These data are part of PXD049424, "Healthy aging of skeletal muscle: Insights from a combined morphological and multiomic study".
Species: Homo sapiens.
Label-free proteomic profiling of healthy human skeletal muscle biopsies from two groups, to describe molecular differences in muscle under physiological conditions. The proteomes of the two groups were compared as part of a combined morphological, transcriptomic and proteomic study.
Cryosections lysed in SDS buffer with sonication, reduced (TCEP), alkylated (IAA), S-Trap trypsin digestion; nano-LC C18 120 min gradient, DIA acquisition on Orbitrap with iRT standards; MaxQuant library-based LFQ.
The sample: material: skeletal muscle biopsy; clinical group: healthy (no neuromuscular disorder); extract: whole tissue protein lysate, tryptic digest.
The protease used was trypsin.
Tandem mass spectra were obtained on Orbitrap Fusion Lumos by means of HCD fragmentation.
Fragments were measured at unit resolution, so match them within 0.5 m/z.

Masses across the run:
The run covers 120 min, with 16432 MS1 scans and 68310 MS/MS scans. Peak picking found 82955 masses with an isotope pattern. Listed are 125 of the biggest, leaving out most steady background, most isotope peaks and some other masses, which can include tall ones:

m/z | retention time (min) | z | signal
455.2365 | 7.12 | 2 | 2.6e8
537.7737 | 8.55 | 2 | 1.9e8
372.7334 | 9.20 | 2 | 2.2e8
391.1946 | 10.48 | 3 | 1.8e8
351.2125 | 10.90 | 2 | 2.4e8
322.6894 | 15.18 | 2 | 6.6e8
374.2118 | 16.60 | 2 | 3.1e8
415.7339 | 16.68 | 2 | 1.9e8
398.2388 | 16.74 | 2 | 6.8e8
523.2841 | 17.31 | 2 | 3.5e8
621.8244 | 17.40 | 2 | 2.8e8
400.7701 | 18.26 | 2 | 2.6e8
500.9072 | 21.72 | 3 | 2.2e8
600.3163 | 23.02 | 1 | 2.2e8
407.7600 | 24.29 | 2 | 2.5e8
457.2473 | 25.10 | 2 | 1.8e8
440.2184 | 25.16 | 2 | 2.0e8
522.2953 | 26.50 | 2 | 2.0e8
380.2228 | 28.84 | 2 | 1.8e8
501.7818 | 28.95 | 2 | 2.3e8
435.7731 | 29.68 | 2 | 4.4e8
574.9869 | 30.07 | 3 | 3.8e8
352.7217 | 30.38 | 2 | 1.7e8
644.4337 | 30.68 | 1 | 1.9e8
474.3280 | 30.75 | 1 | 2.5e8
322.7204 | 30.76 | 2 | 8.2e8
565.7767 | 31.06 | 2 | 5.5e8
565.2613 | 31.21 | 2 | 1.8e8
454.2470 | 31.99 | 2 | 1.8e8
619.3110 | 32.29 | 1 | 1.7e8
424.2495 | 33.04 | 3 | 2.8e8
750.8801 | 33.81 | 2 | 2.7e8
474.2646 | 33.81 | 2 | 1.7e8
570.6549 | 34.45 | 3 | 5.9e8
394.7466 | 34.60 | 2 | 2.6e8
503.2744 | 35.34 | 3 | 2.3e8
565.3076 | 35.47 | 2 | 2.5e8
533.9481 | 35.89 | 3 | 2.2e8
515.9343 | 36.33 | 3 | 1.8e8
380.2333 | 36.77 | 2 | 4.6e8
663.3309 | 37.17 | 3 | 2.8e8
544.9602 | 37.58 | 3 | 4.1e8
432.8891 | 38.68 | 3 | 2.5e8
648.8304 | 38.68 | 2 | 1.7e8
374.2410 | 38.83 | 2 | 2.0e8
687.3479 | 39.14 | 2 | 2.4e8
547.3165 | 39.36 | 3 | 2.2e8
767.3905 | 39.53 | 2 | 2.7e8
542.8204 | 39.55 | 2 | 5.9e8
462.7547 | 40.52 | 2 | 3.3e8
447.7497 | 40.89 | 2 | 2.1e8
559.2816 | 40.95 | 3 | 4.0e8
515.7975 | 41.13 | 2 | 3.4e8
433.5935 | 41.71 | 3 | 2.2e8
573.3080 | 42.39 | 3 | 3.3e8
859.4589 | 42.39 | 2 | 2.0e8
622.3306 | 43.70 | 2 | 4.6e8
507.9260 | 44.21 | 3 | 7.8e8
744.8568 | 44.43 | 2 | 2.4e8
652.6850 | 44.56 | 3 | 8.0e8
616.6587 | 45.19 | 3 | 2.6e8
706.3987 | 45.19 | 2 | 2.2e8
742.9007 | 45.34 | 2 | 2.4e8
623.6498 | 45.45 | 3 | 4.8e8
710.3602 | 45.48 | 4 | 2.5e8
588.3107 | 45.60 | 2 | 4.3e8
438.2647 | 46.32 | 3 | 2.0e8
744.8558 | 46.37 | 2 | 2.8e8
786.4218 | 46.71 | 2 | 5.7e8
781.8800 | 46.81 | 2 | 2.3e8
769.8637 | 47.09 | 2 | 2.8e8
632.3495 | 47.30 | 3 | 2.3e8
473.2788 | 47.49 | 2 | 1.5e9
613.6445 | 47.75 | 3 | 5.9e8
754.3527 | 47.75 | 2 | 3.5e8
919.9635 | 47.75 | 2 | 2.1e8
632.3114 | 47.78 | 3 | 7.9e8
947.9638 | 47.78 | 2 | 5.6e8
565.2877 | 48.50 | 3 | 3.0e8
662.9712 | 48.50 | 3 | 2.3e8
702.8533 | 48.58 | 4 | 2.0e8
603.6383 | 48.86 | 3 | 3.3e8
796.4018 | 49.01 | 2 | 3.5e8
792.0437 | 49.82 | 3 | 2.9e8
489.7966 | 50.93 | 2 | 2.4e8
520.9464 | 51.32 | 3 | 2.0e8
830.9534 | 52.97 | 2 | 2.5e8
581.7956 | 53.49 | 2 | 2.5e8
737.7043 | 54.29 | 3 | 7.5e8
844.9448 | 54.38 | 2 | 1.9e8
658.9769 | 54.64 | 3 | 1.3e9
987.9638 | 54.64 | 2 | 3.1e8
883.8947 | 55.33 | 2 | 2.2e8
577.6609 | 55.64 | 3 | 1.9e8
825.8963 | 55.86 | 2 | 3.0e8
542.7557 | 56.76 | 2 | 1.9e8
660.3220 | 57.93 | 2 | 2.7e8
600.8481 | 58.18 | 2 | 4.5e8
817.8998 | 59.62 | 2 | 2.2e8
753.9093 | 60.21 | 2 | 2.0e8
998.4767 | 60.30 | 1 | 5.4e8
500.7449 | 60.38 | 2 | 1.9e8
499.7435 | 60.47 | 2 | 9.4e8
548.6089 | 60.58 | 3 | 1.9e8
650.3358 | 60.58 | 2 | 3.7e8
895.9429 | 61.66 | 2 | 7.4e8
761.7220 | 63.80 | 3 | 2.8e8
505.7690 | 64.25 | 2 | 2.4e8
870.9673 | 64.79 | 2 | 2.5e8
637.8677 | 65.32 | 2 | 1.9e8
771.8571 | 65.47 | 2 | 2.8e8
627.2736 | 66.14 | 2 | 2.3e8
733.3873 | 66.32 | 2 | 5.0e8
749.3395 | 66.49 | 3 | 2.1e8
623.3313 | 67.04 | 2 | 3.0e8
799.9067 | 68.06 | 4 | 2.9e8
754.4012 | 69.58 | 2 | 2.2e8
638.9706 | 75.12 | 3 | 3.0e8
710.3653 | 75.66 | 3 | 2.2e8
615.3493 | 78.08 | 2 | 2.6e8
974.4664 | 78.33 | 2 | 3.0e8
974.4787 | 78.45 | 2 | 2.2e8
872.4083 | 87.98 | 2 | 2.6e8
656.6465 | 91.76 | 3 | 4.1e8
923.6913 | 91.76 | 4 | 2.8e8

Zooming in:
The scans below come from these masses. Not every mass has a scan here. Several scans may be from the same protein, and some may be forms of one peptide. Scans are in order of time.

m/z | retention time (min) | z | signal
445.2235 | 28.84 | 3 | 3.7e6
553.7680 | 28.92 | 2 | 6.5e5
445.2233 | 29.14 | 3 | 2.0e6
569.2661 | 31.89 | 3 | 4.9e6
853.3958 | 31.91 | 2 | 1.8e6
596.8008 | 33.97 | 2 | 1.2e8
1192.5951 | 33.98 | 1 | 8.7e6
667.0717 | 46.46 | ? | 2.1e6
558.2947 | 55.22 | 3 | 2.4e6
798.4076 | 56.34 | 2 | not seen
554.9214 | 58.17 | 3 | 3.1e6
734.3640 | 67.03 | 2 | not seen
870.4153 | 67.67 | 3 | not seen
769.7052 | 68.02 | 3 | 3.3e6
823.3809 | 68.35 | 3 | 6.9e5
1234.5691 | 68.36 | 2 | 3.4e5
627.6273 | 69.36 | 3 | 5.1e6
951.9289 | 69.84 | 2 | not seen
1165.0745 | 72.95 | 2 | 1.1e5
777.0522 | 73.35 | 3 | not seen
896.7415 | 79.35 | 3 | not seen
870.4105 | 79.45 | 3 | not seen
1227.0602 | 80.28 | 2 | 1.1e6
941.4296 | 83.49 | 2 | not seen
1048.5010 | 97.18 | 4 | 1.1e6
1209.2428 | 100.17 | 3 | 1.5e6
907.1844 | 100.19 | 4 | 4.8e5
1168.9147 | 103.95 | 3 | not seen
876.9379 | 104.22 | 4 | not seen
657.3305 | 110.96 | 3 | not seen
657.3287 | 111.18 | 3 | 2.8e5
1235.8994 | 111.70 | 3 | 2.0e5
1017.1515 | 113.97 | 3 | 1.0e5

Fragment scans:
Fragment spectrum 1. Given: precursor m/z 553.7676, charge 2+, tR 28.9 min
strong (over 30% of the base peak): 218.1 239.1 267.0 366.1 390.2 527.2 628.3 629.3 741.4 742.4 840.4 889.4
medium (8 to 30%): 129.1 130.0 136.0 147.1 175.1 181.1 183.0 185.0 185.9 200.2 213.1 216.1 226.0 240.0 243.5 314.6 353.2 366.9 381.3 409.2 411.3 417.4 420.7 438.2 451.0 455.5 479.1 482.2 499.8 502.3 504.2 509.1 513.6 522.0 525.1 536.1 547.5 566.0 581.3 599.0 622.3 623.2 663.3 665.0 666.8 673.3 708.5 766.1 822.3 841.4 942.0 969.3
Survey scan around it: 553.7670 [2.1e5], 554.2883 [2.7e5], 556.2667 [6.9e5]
Candidate: CYVITHGDAK (very likely, 90%)
Source protein: Myosin regulatory light chain 11 (MYL11, Q96A32)
Peak annotations:
- y1-H2O, 129.1
- immonium Y, 136.0
- y1, 147.1
- y2, 218.1
- a2, 239.1
- b2, 267.0
- y6++, 314.6
- b3, 366.1
- b3 isotope, 366.9
- y4, 390.2
- y8++, 420.7
- b4, 479.1
- y9++, 502.3
- y5, 527.2
- y6, 628.3
- y6 isotope, 629.3
- y7, 741.4
- y7 isotope, 742.4
- y8, 840.4
- y8 isotope, 841.4
- b8, 889.4

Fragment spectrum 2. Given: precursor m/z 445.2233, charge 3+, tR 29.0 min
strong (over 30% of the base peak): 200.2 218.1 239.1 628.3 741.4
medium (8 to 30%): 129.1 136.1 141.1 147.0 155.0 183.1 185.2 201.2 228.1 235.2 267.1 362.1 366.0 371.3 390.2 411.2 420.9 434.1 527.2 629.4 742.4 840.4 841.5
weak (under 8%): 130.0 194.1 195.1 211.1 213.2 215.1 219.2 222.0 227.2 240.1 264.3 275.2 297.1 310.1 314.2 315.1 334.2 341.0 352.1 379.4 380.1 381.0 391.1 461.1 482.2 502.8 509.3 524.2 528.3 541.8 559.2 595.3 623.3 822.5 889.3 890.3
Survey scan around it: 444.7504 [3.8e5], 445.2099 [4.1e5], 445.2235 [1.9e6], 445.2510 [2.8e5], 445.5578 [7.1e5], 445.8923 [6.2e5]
Against scan 1, the neutral mass is about 227.13 Da heavier. The peaks in common include that scan's y1, y2, y4, y5, y6, y7, y8 and y8++.
Candidate: NICYVITHGDAK (very likely, 90%)
Source protein: Myosin regulatory light chain 11 (MYL11, Q96A32)
Peak annotations:
- y1-H2O, 129.1
- immonium Y, 136.1
- y1, 147.0
- a2 or y2-H2O, 200.2
- b2-NH3, 211.1
- y2, 218.1
- b2, 228.1
- y7-H2O++, 362.1
- y7++, 371.3
- y4, 390.2
- y4 isotope, 391.1
- y8++, 420.9
- y5, 527.2
- y5 isotope, 528.3
- y6, 628.3
- y6 isotope, 629.4
- y7, 741.4
- y7 isotope, 742.4
- y8, 840.4

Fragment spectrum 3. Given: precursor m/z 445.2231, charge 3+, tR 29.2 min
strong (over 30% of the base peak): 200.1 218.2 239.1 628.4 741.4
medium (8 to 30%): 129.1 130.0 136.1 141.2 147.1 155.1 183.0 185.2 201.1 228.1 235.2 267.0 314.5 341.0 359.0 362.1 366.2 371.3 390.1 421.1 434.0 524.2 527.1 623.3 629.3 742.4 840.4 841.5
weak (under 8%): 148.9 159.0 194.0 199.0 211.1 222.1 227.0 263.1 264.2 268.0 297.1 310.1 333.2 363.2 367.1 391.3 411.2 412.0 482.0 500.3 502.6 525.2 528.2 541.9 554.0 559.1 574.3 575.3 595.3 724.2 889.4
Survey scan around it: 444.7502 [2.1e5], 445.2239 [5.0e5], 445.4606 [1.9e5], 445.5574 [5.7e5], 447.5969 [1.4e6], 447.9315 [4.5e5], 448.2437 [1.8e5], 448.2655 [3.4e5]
Same precursor as scan 2 and at about the same time. Recurring here: that scan's y2, y4, y5, y6, y7, y7++, y8 and y8++.
Candidate: NICYVITHGDAK (very likely, 90%)
Source protein: Myosin regulatory light chain 11 (MYL11, Q96A32)
Peak annotations:
- y1-H2O, 129.1
- immonium Y, 136.1
- y1, 147.1
- a2 or y2-H2O, 200.1
- b2-NH3, 211.1
- y2, 218.2
- b2, 228.1
- y5++, 264.2
- y6++, 314.5
- y3, 333.2
- y7++, 371.3
- y4, 390.1
- y8++, 421.1
- y5, 527.1
- y5 isotope, 528.2
- y10++, 554.0
- b5-H2O, 575.3
- y6, 628.4
- y6 isotope, 629.3
- y7, 741.4
- y7 isotope, 742.4
- y8, 840.4
- y8 isotope, 841.5

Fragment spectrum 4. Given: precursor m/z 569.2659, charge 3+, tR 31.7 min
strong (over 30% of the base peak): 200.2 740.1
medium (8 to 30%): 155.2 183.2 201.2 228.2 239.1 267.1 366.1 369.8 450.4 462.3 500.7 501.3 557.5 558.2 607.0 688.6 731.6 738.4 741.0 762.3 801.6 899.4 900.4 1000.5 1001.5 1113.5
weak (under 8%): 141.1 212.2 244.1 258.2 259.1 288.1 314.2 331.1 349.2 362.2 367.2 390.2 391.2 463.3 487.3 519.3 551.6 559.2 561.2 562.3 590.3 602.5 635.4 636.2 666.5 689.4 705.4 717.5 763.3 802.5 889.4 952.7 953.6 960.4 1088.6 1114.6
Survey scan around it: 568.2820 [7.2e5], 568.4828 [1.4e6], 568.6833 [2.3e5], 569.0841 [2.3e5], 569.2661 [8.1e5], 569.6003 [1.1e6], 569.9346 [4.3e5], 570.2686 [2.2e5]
Against scan 2, this peptide measures about 372.13 Da heavier. Recurring here: that scan's b2. Moved by the same mass: scan 2's y1 to 519.3 (y4 here), y2 to 590.3 (y5 here), y4 to 762.3 (y7 here), y5 to 899.4 (y8 here), y6 to 1000.5 (y9 here).
Candidate: NICYVITHGDAKDQE (very likely, 90%)
Source protein: Myosin regulatory light chain 11 (MYL11, Q96A32)
Peak annotations:
- a2, 200.2
- b2, 228.2
- y2-H2O, 258.2
- y2-NH3, 259.1
- b3-NH3, 314.2
- b3, 331.1
- y8++, 450.4
- y9++, 500.7
- y4, 519.3
- y10++, 557.5
- y5, 590.3
- y11++, 607.0
- y12++, 688.6
- y6, 705.4
- y13++, 740.1
- y7, 762.3
- y7 isotope, 763.3
- y8, 899.4
- y8 isotope, 900.4
- y9, 1000.5
- y10, 1113.5
- y10 isotope, 1114.6

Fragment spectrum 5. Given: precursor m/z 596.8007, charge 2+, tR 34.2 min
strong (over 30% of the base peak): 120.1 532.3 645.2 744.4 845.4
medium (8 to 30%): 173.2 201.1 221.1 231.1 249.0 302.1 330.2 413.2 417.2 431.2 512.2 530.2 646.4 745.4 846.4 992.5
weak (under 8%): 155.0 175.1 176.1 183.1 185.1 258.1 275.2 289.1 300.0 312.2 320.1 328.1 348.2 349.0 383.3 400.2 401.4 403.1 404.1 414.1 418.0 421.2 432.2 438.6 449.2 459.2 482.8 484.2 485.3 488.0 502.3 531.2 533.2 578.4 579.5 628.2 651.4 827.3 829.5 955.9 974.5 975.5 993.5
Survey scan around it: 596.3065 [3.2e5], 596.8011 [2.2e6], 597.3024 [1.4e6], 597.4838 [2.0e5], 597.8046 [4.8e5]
Candidate: EAFTVIDQNR (near certain, 99%)
Source protein: Myosin regulatory light chain 11 (MYL11, Q96A32)
Peak annotations:
- immonium F, 120.1
- a2, 173.2
- y1, 175.1
- b2-H2O, 183.1
- b2, 201.1
- y2, 289.1
- a3, 320.1
- b3-H2O, 330.2
- b3, 348.2
- y3-NH3, 400.2
- y3, 417.2
- y3 isotope, 418.0
- a4, 421.2
- b4-H2O, 431.2
- b4, 449.2
- b5-H2O, 530.2
- b5-H2O isotope, 531.2
- y4, 532.3
- y4 isotope, 533.2
- y5-NH3, 628.2
- y5, 645.2
- y5 isotope, 646.4
- y6, 744.4
- y6 isotope, 745.4
- y7, 845.4
- y7 isotope, 846.4
- y8-H2O, 974.5
- y8, 992.5
- y8 isotope, 993.5

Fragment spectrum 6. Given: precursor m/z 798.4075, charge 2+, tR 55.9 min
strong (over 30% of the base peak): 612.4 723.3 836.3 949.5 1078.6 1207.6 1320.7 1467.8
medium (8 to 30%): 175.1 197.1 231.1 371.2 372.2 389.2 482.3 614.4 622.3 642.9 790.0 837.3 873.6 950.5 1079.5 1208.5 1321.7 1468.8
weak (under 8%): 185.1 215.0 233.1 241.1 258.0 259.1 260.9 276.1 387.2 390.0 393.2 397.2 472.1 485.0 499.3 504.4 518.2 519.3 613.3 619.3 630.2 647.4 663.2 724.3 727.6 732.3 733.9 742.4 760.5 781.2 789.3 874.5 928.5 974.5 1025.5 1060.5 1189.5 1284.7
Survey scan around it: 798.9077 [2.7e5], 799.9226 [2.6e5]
Candidate: KFLEELLTTQCDR (very likely, 90%)
Source protein: Myosin regulatory light chain 11 (MYL11, Q96A32)
Peak annotations:
- y1, 175.1
- b2-NH3, 259.1
- b2, 276.1
- b3-H2O, 371.2
- b3, 389.2
- y3, 393.2
- b4, 518.2
- a5, 619.3
- y5, 622.3
- b5-NH3, 630.2
- b5, 647.4
- y6, 723.3
- y6 isotope, 724.3
- b6-H2O, 742.4
- b6, 760.5
- y7, 836.3
- y7 isotope, 837.3
- b7, 873.6
- b7 isotope, 874.5
- y8, 949.5
- y8 isotope, 950.5
- b8, 974.5
- y9-H2O, 1060.5
- y9, 1078.6
- y9 isotope, 1079.5
- y10-H2O, 1189.5
- y10, 1207.6
- y10 isotope, 1208.5
- y11, 1320.7
- y11 isotope, 1321.7
- y12, 1467.8
- y12 isotope, 1468.8

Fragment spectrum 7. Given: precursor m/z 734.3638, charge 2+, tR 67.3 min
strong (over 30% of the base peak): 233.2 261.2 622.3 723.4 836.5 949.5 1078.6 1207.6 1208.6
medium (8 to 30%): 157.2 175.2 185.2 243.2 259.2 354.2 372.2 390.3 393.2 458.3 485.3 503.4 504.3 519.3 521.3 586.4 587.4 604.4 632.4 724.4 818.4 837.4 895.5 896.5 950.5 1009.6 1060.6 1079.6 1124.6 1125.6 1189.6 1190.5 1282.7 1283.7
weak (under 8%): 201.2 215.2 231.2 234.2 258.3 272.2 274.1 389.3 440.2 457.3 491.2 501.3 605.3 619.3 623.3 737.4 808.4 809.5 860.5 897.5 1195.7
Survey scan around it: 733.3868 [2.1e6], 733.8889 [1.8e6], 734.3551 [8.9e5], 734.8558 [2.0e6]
Against scan 6, this peptide measures about 128.09 Da lighter. Shared peaks include that scan's y1, y3, y5, y6, y7, y8, y9 and y10. Shifted by that mass: that scan's b3 to 261.2 (b2 here), b4 to 390.3 (b3 here), b5 to 519.3 (b4 here), b6 to 632.4 (b5 here).
Candidate: FLEELLTTQCDR (very likely, 90%)
Source protein: Myosin regulatory light chain 11 (MYL11, Q96A32)
Peak annotations:
- y1-H2O, 157.2
- y1, 175.2
- a2, 233.2
- b2-H2O, 243.2
- b2, 261.2
- y2-H2O, 272.2
- b3-H2O, 372.2
- b3, 390.3
- y3, 393.2
- a4, 491.2
- b4-H2O, 501.3
- y4-NH3, 504.3
- b4, 519.3
- y4, 521.3
- a5 or y10++, 604.4
- y5, 622.3
- y5 isotope, 623.3
- b5, 632.4
- y6, 723.4
- y6 isotope, 724.4
- y7-H2O, 818.4
- y7, 836.5
- y7 isotope, 837.4
- y8, 949.5
- y8 isotope, 950.5
- y9-H2O, 1060.6
- y9, 1078.6
- y9 isotope, 1079.6
- y10-H2O, 1189.6
- y10, 1207.6
- y10 isotope, 1208.6

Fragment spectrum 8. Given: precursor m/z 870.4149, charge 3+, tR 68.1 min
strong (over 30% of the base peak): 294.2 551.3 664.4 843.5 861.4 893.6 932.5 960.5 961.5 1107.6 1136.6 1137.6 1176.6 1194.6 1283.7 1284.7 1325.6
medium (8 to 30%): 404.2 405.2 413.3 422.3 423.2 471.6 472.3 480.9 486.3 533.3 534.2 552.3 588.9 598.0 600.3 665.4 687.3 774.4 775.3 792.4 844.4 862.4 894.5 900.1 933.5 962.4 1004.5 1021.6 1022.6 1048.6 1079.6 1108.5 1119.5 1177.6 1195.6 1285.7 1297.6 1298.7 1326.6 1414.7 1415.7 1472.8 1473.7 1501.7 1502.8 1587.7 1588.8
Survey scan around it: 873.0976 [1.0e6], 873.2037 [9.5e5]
Candidate: RTVEGGSSSVFSMFDQTQIQEFK at M+1 (very likely, 90%)
Source protein: Myosin regulatory light chain 11 (MYL11, Q96A32)
Peak annotations:
- y2, 294.2
- y3-H2O, 405.2
- y3, 423.2
- b10++, 480.9
- b4, 486.3
- y4-H2O, 533.3
- y4-NH3, 534.2
- y4, 551.3
- y4 isotope, 552.3
- b12-H2O++, 588.9
- b12++, 598.0
- b6, 600.3
- y5, 664.4
- y5 isotope, 665.4
- b7, 687.3
- b8, 774.4
- y6, 792.4
- b9-H2O, 843.5
- b9, 861.4
- b9 isotope, 862.4
- y7, 893.6
- y7 isotope, 894.5
- b17-H2O++, 900.1
- a10, 932.5
- b10, 960.5
- y8-NH3, 1004.5
- y8, 1021.6
- y8 isotope, 1022.6
- b11, 1107.6
- b11 isotope, 1108.5
- y9-NH3, 1119.5
- y9, 1136.6
- y9 isotope, 1137.6
- b12, 1194.6
- b12 isotope, 1195.6
- y10, 1283.7
- y10 isotope, 1284.7
- b13, 1325.6
- b13 isotope, 1326.6
- y11, 1414.7
- y11 isotope, 1415.7
- b14, 1472.8
- y12, 1501.7
- y12 isotope, 1502.8
- b15, 1587.7
- b15 isotope, 1588.8

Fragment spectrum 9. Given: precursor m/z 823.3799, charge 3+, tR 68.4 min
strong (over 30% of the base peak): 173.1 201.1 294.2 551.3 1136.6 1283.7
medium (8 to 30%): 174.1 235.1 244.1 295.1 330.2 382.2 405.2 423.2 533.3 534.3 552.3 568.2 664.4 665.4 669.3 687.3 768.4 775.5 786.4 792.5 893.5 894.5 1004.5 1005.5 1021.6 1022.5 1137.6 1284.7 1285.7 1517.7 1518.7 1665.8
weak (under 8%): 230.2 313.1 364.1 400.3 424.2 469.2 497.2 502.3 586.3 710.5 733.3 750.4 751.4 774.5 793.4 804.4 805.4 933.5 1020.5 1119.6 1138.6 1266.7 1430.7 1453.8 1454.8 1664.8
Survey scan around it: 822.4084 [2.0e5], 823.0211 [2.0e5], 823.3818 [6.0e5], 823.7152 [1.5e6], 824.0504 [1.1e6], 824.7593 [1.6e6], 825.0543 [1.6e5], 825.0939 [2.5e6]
Candidate: TVEGGSSSVFSM[+15.9949]FDQTQIQEFK (near certain, 99%)
Source protein: Myosin regulatory light chain 11 (MYL11, Q96A32)
Peak annotations:
- a2, 173.1
- b2, 201.1
- y2, 294.2
- b3, 330.2
- y3-H2O, 405.2
- y3, 423.2
- y4-H2O, 533.3
- y4-NH3, 534.3
- y4, 551.3
- y4 isotope, 552.3
- y5, 664.4
- y5 isotope, 665.4
- b8-H2O, 687.3
- y12-H2O++, 750.4
- y6-H2O, 774.5
- y6-NH3, 775.5
- b9-H2O, 786.4
- y6, 792.5
- y6 isotope, 793.4
- b9, 804.4
- y7, 893.5
- y7 isotope, 894.5
- b10-H2O, 933.5
- y8-NH3 or y17-NH3++, 1004.5
- b11-H2O, 1020.5
- y8, 1021.6
- y8 isotope, 1022.5
- y9-NH3, 1119.6
- y9, 1136.6
- y9 isotope, 1137.6
- y10-NH3, 1266.7
- y10, 1283.7
- y10 isotope, 1284.7
- y11, 1430.7
- y12, 1517.7
- y12 isotope, 1518.7
- y13, 1664.8
- y13 isotope, 1665.8

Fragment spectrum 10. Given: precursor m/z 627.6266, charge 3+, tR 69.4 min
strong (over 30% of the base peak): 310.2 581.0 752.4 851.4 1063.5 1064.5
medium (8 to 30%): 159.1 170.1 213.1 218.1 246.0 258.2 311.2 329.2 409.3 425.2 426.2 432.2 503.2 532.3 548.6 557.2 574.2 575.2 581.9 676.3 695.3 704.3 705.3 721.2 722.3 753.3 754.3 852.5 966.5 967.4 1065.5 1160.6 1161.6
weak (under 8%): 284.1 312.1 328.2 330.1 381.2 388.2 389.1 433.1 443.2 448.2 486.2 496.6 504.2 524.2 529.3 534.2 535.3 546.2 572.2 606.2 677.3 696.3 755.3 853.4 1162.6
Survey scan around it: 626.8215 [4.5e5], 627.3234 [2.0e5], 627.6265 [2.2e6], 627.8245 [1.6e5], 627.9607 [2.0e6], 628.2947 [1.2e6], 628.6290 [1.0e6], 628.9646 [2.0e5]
Candidate: NMWAAFPPDVGGNVDYK (near certain, 99%)
Source protein: Myosin regulatory light chain 11 (MYL11, Q96A32)
Peak annotations:
- immonium W, 159.1
- y3++, 213.1
- a2, 218.1
- b2, 246.0
- y2, 310.2
- y3, 425.2
- b3, 432.2
- b3 isotope, 433.1
- b4-NH3, 486.2
- b4, 503.2
- b4 isotope, 504.2
- y4, 524.2
- y10++, 532.3
- a5, 546.2
- b5, 574.2
- b5 isotope, 575.2
- y11++, 581.0
- y6, 695.3
- y6 isotope, 696.3
- b6-NH3, 704.3
- b6-NH3 isotope, 705.3
- b6, 721.2
- b6 isotope, 722.3
- y7, 752.4
- y7 isotope, 753.3
- y8, 851.4
- y8 isotope, 852.5
- y9, 966.5
- y9 isotope, 967.4
- y10, 1063.5
- y10 isotope, 1064.5
- y11, 1160.6

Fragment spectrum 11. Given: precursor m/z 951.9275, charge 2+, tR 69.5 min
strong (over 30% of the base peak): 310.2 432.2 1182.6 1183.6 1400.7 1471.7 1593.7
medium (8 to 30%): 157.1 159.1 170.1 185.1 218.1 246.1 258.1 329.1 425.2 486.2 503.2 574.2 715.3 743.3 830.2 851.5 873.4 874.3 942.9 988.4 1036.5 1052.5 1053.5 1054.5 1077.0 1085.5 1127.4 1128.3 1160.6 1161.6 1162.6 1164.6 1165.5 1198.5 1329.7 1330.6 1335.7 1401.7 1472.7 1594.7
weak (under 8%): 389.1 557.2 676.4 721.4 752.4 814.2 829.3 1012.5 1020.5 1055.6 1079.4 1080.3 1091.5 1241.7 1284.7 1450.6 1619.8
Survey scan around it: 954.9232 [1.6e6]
Compared with scan 10, this peptide measures about 21.98 Da heavier. Shared peaks include that scan's b3, b4, b5, b6, y2, y3, y7 and y8. Moved by the same mass: scan 10's y9 to 988.4, y10 to 1085.5, y11 to 1182.6.
Candidate: NMWAAFPPDVGGNVDYK, carrying a sodium ion in place of a proton (+21.982 Da) at an undetermined site (very likely, 90%)
Source protein: Myosin regulatory light chain 11 (MYL11, Q96A32)
Peak annotations:
- immonium W, 159.1
- a2, 218.1
- b2, 246.1
- y2, 310.2
- y3, 425.2
- b3, 432.2
- b4-NH3, 486.2
- b4, 503.2
- b5-NH3, 557.2
- b5, 574.2
- b6, 721.4
- y7, 752.4
- y15++, 829.3
- y8, 851.5
- parent-H2O++, 942.9
- y9, 988.4
- b9, 1052.5
- b9 isotope, 1053.5
- y10, 1085.5
- y11-H2O, 1164.6
- y11, 1182.6
- y11 isotope, 1183.6
- y12, 1329.7
- y12 isotope, 1330.6
- y13, 1400.7
- y13 isotope, 1401.7
- a14, 1450.6
- y14, 1471.7
- y14 isotope, 1472.7
- b15, 1593.7
- b15 isotope, 1594.7

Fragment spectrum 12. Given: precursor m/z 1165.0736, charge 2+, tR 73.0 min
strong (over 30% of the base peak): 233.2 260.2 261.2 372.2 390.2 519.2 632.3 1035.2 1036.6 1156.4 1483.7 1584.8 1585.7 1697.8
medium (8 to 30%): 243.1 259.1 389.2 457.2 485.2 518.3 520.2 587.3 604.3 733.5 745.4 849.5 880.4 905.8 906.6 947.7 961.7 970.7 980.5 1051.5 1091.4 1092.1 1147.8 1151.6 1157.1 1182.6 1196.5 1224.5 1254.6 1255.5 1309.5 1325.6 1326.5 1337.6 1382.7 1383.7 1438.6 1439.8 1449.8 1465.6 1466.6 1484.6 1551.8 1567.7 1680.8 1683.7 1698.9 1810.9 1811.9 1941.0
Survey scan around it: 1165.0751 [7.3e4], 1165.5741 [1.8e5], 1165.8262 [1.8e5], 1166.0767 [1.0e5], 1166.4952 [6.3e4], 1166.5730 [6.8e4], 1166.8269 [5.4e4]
Relative to scan 7, the neutral mass is about 861.42 Da heavier. The peaks in common include that scan's b2, b3, b4 and b5. Shifted by that mass: that scan's y1 to 1036.6 (y8 here), y3 to 1254.6 (y10 here), y4 to 1382.7 (y11 here), y5 to 1483.7 (y12 here), y6 to 1584.8 (y13 here).
Candidate: FLEELLTTQCDRFSQEEIK (very likely, 90%)
Source protein: Myosin regulatory light chain 11 (MYL11, Q96A32)
Peak annotations:
- a2, 233.2
- b2-H2O, 243.1
- y2, 260.2
- b2, 261.2
- b3-H2O, 372.2
- y3, 389.2
- b3, 390.2
- y4, 518.3
- b4, 519.2
- b4 isotope, 520.2
- a5, 604.3
- b5, 632.3
- y6, 733.5
- b6, 745.4
- y14++, 849.5
- y7, 880.4
- b8, 947.7
- y16++, 970.7
- y17++, 1035.2
- y8, 1036.6
- y9, 1151.6
- parent-H2O++, 1156.4
- y10, 1254.6
- y10 isotope, 1255.5
- y11, 1382.7
- y11 isotope, 1383.7
- b12, 1449.8
- y12-H2O, 1465.6
- y12-NH3, 1466.6
- y12, 1483.7
- y12 isotope, 1484.6
- y13-NH3, 1567.7
- y13, 1584.8
- y13 isotope, 1585.7
- y14-NH3, 1680.8
- y14, 1697.8
- y14 isotope, 1698.9
- y15, 1810.9
- b15, 1811.9
- b16, 1941.0

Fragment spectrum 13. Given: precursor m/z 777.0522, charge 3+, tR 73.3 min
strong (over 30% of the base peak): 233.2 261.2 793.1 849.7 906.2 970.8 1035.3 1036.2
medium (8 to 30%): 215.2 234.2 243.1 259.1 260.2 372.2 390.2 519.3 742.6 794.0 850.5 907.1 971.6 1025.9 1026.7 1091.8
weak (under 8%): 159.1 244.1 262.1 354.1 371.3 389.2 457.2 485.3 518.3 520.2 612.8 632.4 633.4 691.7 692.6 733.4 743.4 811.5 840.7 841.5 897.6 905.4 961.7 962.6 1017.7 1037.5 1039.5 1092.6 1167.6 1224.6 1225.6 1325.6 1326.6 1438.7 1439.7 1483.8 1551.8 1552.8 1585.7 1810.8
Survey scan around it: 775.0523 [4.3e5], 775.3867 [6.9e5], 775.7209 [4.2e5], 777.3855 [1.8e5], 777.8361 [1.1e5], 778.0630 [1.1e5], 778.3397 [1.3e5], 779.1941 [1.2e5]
The same neutral mass as scan 12, at another charge and at about the same time. Shared peaks include that scan's b5, y2, y3, y4, y12, y14++, y15 and y16++.
Candidate: FLEELLTTQCDRFSQEEIK (very likely, 90%)
Source protein: Myosin regulatory light chain 11 (MYL11, Q96A32)
Peak annotations:
- a2, 233.2
- b2-H2O or y2-NH3, 243.1
- y2, 260.2
- b2, 261.2
- y3-H2O, 371.3
- b3-H2O or y3-NH3, 372.2
- y3, 389.2
- b3, 390.2
- y4, 518.3
- b4, 519.3
- b4 isotope, 520.2
- b5, 632.4
- y11++, 691.7
- y12++, 742.6
- y13++, 793.1
- y14++, 849.7
- y15++, 906.2
- y16++, 970.8
- y17-H2O++, 1025.9
- b17-H2O++ or y17-NH3++, 1026.7
- y17++ or b17++, 1035.3
- y18++, 1091.8
- y12, 1483.8
- y15, 1810.8

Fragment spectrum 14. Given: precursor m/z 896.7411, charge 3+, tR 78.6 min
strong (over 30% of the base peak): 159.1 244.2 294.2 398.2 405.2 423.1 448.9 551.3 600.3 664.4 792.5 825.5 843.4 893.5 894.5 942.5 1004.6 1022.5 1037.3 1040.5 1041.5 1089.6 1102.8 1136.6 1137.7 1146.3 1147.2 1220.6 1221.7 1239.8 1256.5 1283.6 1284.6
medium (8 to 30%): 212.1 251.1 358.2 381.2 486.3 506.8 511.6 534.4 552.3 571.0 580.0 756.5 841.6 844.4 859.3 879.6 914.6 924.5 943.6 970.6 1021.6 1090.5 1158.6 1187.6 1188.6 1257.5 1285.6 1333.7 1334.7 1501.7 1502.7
Candidate: RTVEGGS[+79.9663]SSVFSMFDQTQIQEFK (toss-up, 45%) / RTVEGGSS[+79.9663]SVFSMFDQTQIQEFK (toss-up, 45%) / RTVEGGSSS[+79.9663]VFSMFDQTQIQEFK (long shot, 5%)
These differ only in where the modification sits.
Source protein: Myosin regulatory light chain 11 (MYL11, Q96A32)
Peak annotations, assuming the first:
- y3++, 212.1
- y2, 294.2
- b4, 486.3
- y4-NH3, 534.4
- y4, 551.3
- y4 isotope, 552.3
- b6, 600.3
- y5, 664.4
- b8-H3PO4, 756.5
- y6, 792.5
- b9-H3PO4, 843.4
- b9-H3PO4 isotope, 844.4
- y7, 893.5
- y7 isotope, 894.5
- b10-H3PO4, 942.5
- b10-H3PO4 isotope, 943.6
- y8, 1021.6
- b10, 1040.5
- b10 isotope, 1041.5
- b11-H3PO4, 1089.6
- b11-H3PO4 isotope, 1090.5
- y9, 1136.6
- y9 isotope, 1137.7
- b11, 1187.6
- b11 isotope, 1188.6
- y10, 1283.6
- y10 isotope, 1284.6
- y12, 1501.7
- y12 isotope, 1502.7

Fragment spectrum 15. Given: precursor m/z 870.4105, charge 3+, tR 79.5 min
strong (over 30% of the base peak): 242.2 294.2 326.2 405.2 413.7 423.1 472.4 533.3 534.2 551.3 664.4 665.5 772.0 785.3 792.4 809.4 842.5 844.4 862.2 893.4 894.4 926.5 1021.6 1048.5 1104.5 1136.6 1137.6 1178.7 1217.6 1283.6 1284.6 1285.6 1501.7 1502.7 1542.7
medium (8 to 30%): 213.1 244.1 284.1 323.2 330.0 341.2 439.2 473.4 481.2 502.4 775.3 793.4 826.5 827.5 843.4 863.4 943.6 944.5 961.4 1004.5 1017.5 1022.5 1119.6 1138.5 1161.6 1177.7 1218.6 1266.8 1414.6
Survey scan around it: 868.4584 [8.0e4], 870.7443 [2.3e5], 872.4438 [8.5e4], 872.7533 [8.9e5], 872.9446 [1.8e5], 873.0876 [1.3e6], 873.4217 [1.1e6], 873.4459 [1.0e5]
Against scan 9, the neutral mass is about 141.09 Da heavier. The peaks in common include that scan's y3, y4, y5, y6, y7, y8, y9 and y10.
Candidate: R[+0.9840]TVEGGSSSVFSMFDQTQIQEFK (likely, 65%) / other (long shot, 35%)
Source protein: Myosin regulatory light chain 11 (MYL11, Q96A32), if the peptide is right
Peak annotations:
- b4++, 244.1
- y2, 294.2
- b3-NH3, 341.2
- y3, 423.1
- b10++, 481.2
- y4, 551.3
- y5, 664.4
- b8, 775.3
- y6, 792.4
- y6 isotope, 793.4
- b9-H2O, 844.4
- y7, 893.4
- y7 isotope, 894.4
- b10 or y16++, 961.4
- y8-NH3, 1004.5
- y8, 1021.6
- y8 isotope, 1022.5
- y9-NH3, 1119.6
- y9, 1136.6
- y9 isotope, 1137.6
- y10, 1283.6
- y10 isotope, 1284.6
- y11, 1414.6
- y12, 1501.7
- y12 isotope, 1502.7

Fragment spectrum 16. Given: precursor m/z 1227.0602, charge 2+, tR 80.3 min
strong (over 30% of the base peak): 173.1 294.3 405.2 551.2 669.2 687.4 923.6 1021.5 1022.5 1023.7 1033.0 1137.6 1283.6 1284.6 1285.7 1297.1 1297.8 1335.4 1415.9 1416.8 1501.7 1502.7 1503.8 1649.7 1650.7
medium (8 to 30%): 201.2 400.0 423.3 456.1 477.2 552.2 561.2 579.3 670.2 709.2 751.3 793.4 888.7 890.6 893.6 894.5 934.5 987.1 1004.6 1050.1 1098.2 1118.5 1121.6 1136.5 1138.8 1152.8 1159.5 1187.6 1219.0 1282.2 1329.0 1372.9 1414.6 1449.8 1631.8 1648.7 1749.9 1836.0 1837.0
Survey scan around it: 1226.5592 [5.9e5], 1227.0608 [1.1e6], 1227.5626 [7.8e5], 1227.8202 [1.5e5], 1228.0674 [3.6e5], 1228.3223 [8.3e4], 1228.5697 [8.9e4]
Against scan 9, the neutral mass is about 15.01 Da lighter. Shared peaks include scan 9's b2, y2, y3 and y4. Moved by the same mass: that scan's y12 to 1502.7, y13 to 1649.7.
Candidate: TVEGGSSSVFSMFDQTQ[+0.9840]IQEFK (toss-up, 55%) / TVEGGSSSVFSMFDQTQIQ[+0.9840]EFK (long shot, 35%) / TVEGGSSSVFSMFDQ[+0.9840]TQIQEFK (long shot, 5%)
These differ only in where the modification sits.
Source protein: Myosin regulatory light chain 11 (MYL11, Q96A32)
Peak annotations, assuming the first:
- a2, 173.1
- b2, 201.2
- y2, 294.3
- y3-H2O, 405.2
- y3, 423.3
- y4, 551.2
- y4 isotope, 552.2
- y6, 793.4
- y7, 894.5
- y8-H2O, 1004.6
- y9, 1137.6
- y9 isotope, 1138.8
- y10, 1284.6
- y10 isotope, 1285.7
- y12, 1502.7
- y12 isotope, 1503.8
- y13-H2O, 1631.8
- y13, 1649.7
- y13 isotope, 1650.7
- y15, 1836.0
- y15 isotope, 1837.0

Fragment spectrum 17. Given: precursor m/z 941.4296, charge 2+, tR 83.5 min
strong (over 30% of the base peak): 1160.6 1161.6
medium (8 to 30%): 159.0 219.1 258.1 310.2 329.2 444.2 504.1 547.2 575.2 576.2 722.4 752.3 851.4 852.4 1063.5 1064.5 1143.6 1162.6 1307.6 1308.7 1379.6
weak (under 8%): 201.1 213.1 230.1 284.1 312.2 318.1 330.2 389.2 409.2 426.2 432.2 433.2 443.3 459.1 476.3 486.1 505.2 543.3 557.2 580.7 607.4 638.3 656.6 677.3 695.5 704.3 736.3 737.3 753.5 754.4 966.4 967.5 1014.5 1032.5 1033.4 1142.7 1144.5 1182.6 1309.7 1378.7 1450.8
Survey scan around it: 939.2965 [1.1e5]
Against scan 10, this peptide measures about 0.99 Da heavier. Shared peaks include that scan's y2, y7, y8, y9, y10, y11 and y11++.
Candidate: N[+0.9840]MWAAFPPDVGGNVDYK (very likely, 95%)
Source protein: Myosin regulatory light chain 11 (MYL11, Q96A32)
Peak annotations:
- immonium W, 159.0
- a2, 219.1
- b2-NH3, 230.1
- y2, 310.2
- y8++, 426.2
- b3, 433.2
- a4, 476.3
- b4-H2O, 486.1
- b4, 504.1
- b4 isotope, 505.2
- a5, 547.2
- b5-H2O, 557.2
- b5, 575.2
- b5 isotope, 576.2
- y11++, 580.7
- y5, 638.3
- y6-H2O, 677.3
- b6-H2O, 704.3
- b6, 722.4
- y7, 752.3
- y7 isotope, 753.5
- y8, 851.4
- y9, 966.4
- y9 isotope, 967.5
- b9-NH3, 1014.5
- y10, 1063.5
- y10 isotope, 1064.5
- y11-NH3, 1143.6
- y11-NH3 isotope, 1144.5
- y11, 1160.6
- y11 isotope, 1161.6
- y12, 1307.6
- y13, 1378.7

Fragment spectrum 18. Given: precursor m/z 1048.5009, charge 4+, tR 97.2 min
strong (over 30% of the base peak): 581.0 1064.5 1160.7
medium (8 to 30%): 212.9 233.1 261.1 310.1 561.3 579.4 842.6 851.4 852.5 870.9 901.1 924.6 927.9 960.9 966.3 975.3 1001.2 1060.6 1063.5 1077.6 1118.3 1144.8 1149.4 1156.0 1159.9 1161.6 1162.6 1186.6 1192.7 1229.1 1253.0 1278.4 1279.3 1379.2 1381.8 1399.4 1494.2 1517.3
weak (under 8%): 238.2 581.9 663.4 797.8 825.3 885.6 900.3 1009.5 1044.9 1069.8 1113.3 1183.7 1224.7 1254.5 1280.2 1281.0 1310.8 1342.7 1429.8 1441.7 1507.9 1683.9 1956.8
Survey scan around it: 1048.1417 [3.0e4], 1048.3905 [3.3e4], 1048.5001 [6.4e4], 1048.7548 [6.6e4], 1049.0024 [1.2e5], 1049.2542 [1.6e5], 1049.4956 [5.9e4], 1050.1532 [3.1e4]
Relative to scan 10, this peptide measures about 2310.12 Da heavier. Shared peaks include scan 10's y2, y8, y9, y10, y11 and y11++.
Candidate: FLEELLTTQCDRFSQEEIKNMWAAFPPDVGGNVDYK (very likely, 90%)
Source protein: Myosin regulatory light chain 11 (MYL11, Q96A32)
Peak annotations:
- a2, 233.1
- b2, 261.1
- y2, 310.1
- y11++, 581.0
- b14++, 842.6
- y8, 851.4
- y8 isotope, 852.5
- y9, 966.3
- y10, 1063.5
- b19++, 1156.0
- y11, 1160.7
- y11 isotope, 1161.6
- y22++, 1254.5
- b21++, 1278.4
- b14, 1683.9
- y34-H2O++, 1956.8

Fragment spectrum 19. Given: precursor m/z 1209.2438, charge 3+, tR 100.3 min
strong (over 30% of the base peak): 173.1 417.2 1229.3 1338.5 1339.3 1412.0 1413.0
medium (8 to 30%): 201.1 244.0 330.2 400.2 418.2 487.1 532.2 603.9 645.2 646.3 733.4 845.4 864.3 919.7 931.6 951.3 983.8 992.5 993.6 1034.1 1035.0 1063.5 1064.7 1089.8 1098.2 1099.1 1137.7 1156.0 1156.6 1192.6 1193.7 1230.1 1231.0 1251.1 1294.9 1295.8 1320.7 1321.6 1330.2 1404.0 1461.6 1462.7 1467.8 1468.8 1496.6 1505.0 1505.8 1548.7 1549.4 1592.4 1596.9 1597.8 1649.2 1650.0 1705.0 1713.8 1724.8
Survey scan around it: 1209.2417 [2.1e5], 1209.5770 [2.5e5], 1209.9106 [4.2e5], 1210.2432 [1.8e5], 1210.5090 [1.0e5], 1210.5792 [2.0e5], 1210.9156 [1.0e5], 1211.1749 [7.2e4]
Relative to scan 5, this peptide measures about 2433.12 Da heavier. The peaks in common include scan 5's y3, y4, y5, y7 and y8.
Candidate: TVEGGSSSVFSMFDQTQIQEFKEAFTVIDQNR (near certain, 99%)
Source protein: Myosin regulatory light chain 11 (MYL11, Q96A32)
Peak annotations:
- a2, 173.1
- b2, 201.1
- b3, 330.2
- y3-NH3, 400.2
- y3, 417.2
- y3 isotope, 418.2
- y4, 532.2
- y5, 645.2
- y5 isotope, 646.3
- y7, 845.4
- y15++, 919.7
- b10 or b18++, 951.3
- y16++, 983.8
- y8, 992.5
- y8 isotope, 993.6
- y17++, 1034.1
- y9, 1063.5
- y18++, 1098.2
- y19++, 1156.0
- y10, 1192.6
- y10 isotope, 1193.7
- y20++, 1229.3
- y21++, 1294.9
- y11, 1320.7
- y22++, 1338.5
- y23++, 1412.0
- y24++, 1461.6
- y12, 1467.8
- y12 isotope, 1468.8
- y25++, 1505.0
- y26++, 1548.7
- y13, 1596.9
- y13 isotope, 1597.8
- y29++, 1649.2
- y14, 1724.8

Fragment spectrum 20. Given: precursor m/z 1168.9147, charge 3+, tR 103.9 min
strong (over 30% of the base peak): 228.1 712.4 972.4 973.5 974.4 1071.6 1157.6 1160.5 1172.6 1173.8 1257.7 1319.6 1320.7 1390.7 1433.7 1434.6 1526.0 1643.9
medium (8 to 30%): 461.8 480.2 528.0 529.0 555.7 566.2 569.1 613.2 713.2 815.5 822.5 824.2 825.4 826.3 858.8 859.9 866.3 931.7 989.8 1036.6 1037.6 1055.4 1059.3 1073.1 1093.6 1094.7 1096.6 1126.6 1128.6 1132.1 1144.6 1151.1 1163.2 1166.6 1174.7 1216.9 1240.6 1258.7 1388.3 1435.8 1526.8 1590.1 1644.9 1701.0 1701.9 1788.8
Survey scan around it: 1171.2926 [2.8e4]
Candidate: LNVKNEELDAMMKEASGPINFTVFLTMFGEK at M+1 (likely, 80%) / other (long shot, 20%)
Source protein: Myosin regulatory light chain 11 (MYL11, Q96A32), if the peptide is right
Peak annotations:
- b2, 228.1
- y4, 480.2
- y6, 712.4
- y6 isotope, 713.2
- y14++, 822.5
- y7, 825.4
- b15++, 858.8
- b25+++, 931.7
- y8, 972.4
- b9, 1055.4
- y9, 1071.6
- b10, 1126.6
- b21-H2O++, 1157.6
- b21++, 1166.6
- y10, 1172.6
- b22++ or y22-NH3++, 1216.9
- b11-NH3, 1240.6
- b11, 1257.7
- b11 isotope, 1258.7
- y11, 1319.6
- y11 isotope, 1320.7
- y12, 1433.7
- y12 isotope, 1434.6
- y14, 1643.9
- y14 isotope, 1644.9
- y15, 1701.0
- y15 isotope, 1701.9

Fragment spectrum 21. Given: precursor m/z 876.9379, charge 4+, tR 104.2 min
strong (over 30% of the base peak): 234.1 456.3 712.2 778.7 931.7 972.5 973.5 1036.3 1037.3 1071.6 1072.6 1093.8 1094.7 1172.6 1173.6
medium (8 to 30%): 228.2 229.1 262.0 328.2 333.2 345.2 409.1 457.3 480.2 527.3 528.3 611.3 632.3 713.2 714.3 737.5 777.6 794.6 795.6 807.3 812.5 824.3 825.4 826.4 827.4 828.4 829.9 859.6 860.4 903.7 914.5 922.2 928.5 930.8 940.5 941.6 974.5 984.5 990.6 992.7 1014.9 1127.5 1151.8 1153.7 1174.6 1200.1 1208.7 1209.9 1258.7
Candidate: LN[+0.9840]VKNEELDAMMKEASGPINFTVFLTMFGEK (likely, 70%) / LNVKN[+0.9840]EELDAMMKEASGPINFTVFLTMFGEK (long shot, 10%) / LNVKNEELDAMMKEASGPINFTVFLTMFGEK at M+1 (long shot, 5%) / other (long shot, 15%)
Source protein: Myosin regulatory light chain 11 (MYL11, Q96A32)
Peak annotations, assuming the first:
- b3, 328.2
- y3, 333.2
- b4, 456.3
- b4 isotope, 457.3
- y4, 480.2
- y5, 611.3
- y6, 712.2
- y6 isotope, 713.2
- b21+++, 778.7
- y7, 825.4
- y7 isotope, 826.4
- b15++, 859.6
- b17++, 931.7
- b8, 941.6
- y8, 972.5
- y8 isotope, 973.5
- b19++, 1036.3
- y9, 1071.6
- b20++, 1093.8
- b10, 1127.5
- y10, 1172.6
- b22-H2O++, 1208.7

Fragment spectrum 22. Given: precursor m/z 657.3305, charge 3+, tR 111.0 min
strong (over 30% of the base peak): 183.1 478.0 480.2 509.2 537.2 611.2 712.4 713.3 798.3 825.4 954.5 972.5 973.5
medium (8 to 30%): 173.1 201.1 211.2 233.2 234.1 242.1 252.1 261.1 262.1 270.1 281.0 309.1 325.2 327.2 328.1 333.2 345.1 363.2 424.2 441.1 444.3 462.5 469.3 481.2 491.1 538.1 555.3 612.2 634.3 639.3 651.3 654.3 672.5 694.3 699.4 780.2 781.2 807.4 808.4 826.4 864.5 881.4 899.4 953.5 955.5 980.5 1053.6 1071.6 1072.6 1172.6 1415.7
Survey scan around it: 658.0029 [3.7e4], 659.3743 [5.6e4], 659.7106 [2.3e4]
Candidate: not identified

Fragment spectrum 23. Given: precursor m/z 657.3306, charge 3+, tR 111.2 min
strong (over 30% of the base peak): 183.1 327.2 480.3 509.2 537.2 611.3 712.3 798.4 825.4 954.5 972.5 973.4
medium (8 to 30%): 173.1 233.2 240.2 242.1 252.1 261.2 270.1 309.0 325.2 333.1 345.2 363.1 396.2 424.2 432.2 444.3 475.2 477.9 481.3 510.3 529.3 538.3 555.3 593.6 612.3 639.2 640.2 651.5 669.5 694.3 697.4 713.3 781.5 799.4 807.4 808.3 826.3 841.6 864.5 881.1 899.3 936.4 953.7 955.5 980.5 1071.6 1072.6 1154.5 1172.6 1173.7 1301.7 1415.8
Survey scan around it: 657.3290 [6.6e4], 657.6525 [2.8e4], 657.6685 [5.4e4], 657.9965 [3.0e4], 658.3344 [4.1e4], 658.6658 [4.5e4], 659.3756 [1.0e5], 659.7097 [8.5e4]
Candidate: none found

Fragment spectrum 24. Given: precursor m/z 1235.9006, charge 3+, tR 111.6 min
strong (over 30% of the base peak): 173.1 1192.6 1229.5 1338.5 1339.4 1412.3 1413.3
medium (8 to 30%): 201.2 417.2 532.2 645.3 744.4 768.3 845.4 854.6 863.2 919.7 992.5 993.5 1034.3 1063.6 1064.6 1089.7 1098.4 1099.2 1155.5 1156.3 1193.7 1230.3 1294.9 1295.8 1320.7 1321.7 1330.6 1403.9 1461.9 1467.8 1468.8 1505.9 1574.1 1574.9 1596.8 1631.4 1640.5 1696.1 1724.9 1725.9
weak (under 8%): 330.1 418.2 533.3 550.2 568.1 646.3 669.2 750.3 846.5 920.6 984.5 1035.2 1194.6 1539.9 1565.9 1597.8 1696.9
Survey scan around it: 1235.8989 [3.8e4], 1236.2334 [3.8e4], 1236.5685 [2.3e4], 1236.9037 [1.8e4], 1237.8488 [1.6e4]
Candidate: TVEGGSS[+79.9663]SVFSMFDQTQIQEFKEAFTVIDQNR (long shot, 35%) / TVEGGSSS[+79.9663]VFSMFDQTQIQEFKEAFTVIDQNR (long shot, 30%) / TVEGGS[+79.9663]SSVFSMFDQTQIQEFKEAFTVIDQNR (long shot, 30%)
These differ only in where the modification sits.
Source protein: Myosin regulatory light chain 11 (MYL11, Q96A32)
Peak annotations, assuming the first:
- a2, 173.1
- b2, 201.2
- b3, 330.1
- y3, 417.2
- y3 isotope, 418.2
- y4, 532.2
- y4 isotope, 533.3
- y5, 645.3
- y5 isotope, 646.3
- y6, 744.4
- b8-NH3, 768.3
- y7, 845.4
- y7 isotope, 846.5
- y14++, 863.2
- y15++, 919.7
- y8, 992.5
- y8 isotope, 993.5
- y17++, 1034.3
- y9, 1063.6
- y9 isotope, 1064.6
- y18++, 1098.4
- y19++, 1155.5
- y10, 1192.6
- y20++, 1229.5
- y21++, 1294.9
- y11, 1320.7
- y11 isotope, 1321.7
- y22++, 1338.5
- y12, 1467.8
- y13, 1596.8
- y13 isotope, 1597.8
- y14, 1724.9
- y14 isotope, 1725.9

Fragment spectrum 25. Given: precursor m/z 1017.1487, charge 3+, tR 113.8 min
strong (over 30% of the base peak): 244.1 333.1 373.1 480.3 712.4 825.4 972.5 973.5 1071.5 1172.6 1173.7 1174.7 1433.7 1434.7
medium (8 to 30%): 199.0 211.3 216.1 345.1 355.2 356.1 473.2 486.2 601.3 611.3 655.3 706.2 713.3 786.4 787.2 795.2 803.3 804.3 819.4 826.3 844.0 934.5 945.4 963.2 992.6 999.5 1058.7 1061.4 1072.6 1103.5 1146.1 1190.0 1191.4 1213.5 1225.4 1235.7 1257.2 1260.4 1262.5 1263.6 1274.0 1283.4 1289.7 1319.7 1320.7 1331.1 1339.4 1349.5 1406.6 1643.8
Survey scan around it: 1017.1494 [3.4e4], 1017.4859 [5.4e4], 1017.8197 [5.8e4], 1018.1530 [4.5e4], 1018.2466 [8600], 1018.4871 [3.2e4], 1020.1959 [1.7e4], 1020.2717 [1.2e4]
Candidate: NEELDAMMKEASGPINFTVFLTMFGEK (near certain, 99%)
Source protein: Myosin regulatory light chain 11 (MYL11, Q96A32)
Peak annotations:
- a2, 216.1
- b2, 244.1
- y3, 333.1
- a3, 345.1
- b3-H2O, 355.2
- b3-NH3, 356.1
- b3, 373.1
- y4, 480.3
- b4, 486.2
- b5, 601.3
- y5, 611.3
- b6-NH3, 655.3
- y19+++, 706.2
- y6, 712.4
- y6 isotope, 713.3
- b7-NH3, 786.4
- b7, 803.3
- y7, 825.4
- y7 isotope, 826.3
- b8, 934.5
- y8, 972.5
- y8 isotope, 973.5
- y19++, 1058.7
- y9, 1071.5
- y9 isotope, 1072.6
- y10, 1172.6
- y10 isotope, 1173.7
- y21++, 1190.0
- b10, 1191.4
- y22++, 1225.4
- b11, 1262.5
- b11 isotope, 1263.6
- y11, 1319.7
- y11 isotope, 1320.7
- y24++, 1339.4
- b12, 1349.5
- b13, 1406.6
- y12, 1433.7
- y12 isotope, 1434.7
- y14, 1643.8

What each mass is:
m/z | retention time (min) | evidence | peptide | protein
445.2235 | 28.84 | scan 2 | NICYVITHGDAK | MYL11
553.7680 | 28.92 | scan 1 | CYVITHGDAK | MYL11
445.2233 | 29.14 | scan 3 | NICYVITHGDAK | MYL11
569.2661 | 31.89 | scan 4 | NICYVITHGDAKDQE | MYL11
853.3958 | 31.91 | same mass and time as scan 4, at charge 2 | NICYVITHGDAKDQE | MYL11
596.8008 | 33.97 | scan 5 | EAFTVIDQNR | MYL11
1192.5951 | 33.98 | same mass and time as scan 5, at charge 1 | EAFTVIDQNR | MYL11
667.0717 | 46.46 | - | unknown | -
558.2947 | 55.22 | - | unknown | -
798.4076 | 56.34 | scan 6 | KFLEELLTTQCDR | MYL11
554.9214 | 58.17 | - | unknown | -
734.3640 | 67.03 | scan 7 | FLEELLTTQCDR | MYL11
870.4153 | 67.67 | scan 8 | RTVEGGSSSVFSMFDQTQIQEFK at M+1 | MYL11
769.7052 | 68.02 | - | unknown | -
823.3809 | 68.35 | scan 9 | TVEGGSSSVFSM[+15.9949]FDQTQIQEFK | MYL11
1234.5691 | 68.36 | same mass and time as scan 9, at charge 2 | TVEGGSSSVFSM[+15.9949]FDQTQIQEFK | MYL11
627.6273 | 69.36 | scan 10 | NMWAAFPPDVGGNVDYK | MYL11
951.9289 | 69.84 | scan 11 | NMWAAFPPDVGGNVDYK plus a sodium ion in place of a proton (+21.982 Da), site not determined | MYL11
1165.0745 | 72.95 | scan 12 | FLEELLTTQCDRFSQEEIK | MYL11
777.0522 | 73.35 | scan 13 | FLEELLTTQCDRFSQEEIK | MYL11
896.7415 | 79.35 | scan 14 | RTVEGGS[+79.9663]SSVFSMFDQTQIQEFK (site uncertain) | MYL11
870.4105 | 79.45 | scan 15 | R[+0.9840]TVEGGSSSVFSMFDQTQIQEFK (uncertain) | MYL11, if the peptide is right
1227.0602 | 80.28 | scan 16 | TVEGGSSSVFSMFDQTQ[+0.9840]IQEFK (site uncertain) | MYL11
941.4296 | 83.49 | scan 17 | N[+0.9840]MWAAFPPDVGGNVDYK | MYL11
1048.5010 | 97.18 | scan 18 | FLEELLTTQCDRFSQEEIKNMWAAFPPDVGGNVDYK | MYL11
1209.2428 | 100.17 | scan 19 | TVEGGSSSVFSMFDQTQIQEFKEAFTVIDQNR | MYL11
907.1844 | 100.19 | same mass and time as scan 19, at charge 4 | TVEGGSSSVFSMFDQTQIQEFKEAFTVIDQNR | MYL11
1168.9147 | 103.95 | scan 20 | LNVKNEELDAMMKEASGPINFTVFLTMFGEK at M+1 (uncertain) | MYL11, if the peptide is right
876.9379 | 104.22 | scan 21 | LN[+0.9840]VKNEELDAMMKEASGPINFTVFLTMFGEK (modification uncertain) | MYL11
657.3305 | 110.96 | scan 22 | unknown | -
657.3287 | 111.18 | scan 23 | unknown | -
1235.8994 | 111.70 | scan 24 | TVEGGSS[+79.9663]SVFSMFDQTQIQEFKEAFTVIDQNR (site uncertain) | MYL11
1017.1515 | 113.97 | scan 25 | NEELDAMMKEASGPINFTVFLTMFGEK | MYL11

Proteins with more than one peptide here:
- Scans 1, 2, 3, 4, 5, 6, 7, 8, 9, 10, 11, 12, 13, 14, 16, 17, 18, 19, 21, 24 and 25: 14 peptides of Myosin regulatory light chain 11 (MYL11, Q96A32). These scans cover residues 9-41, 60-90 and 118-169 of its 169 residues. Scans 15 and 20 may belong here too.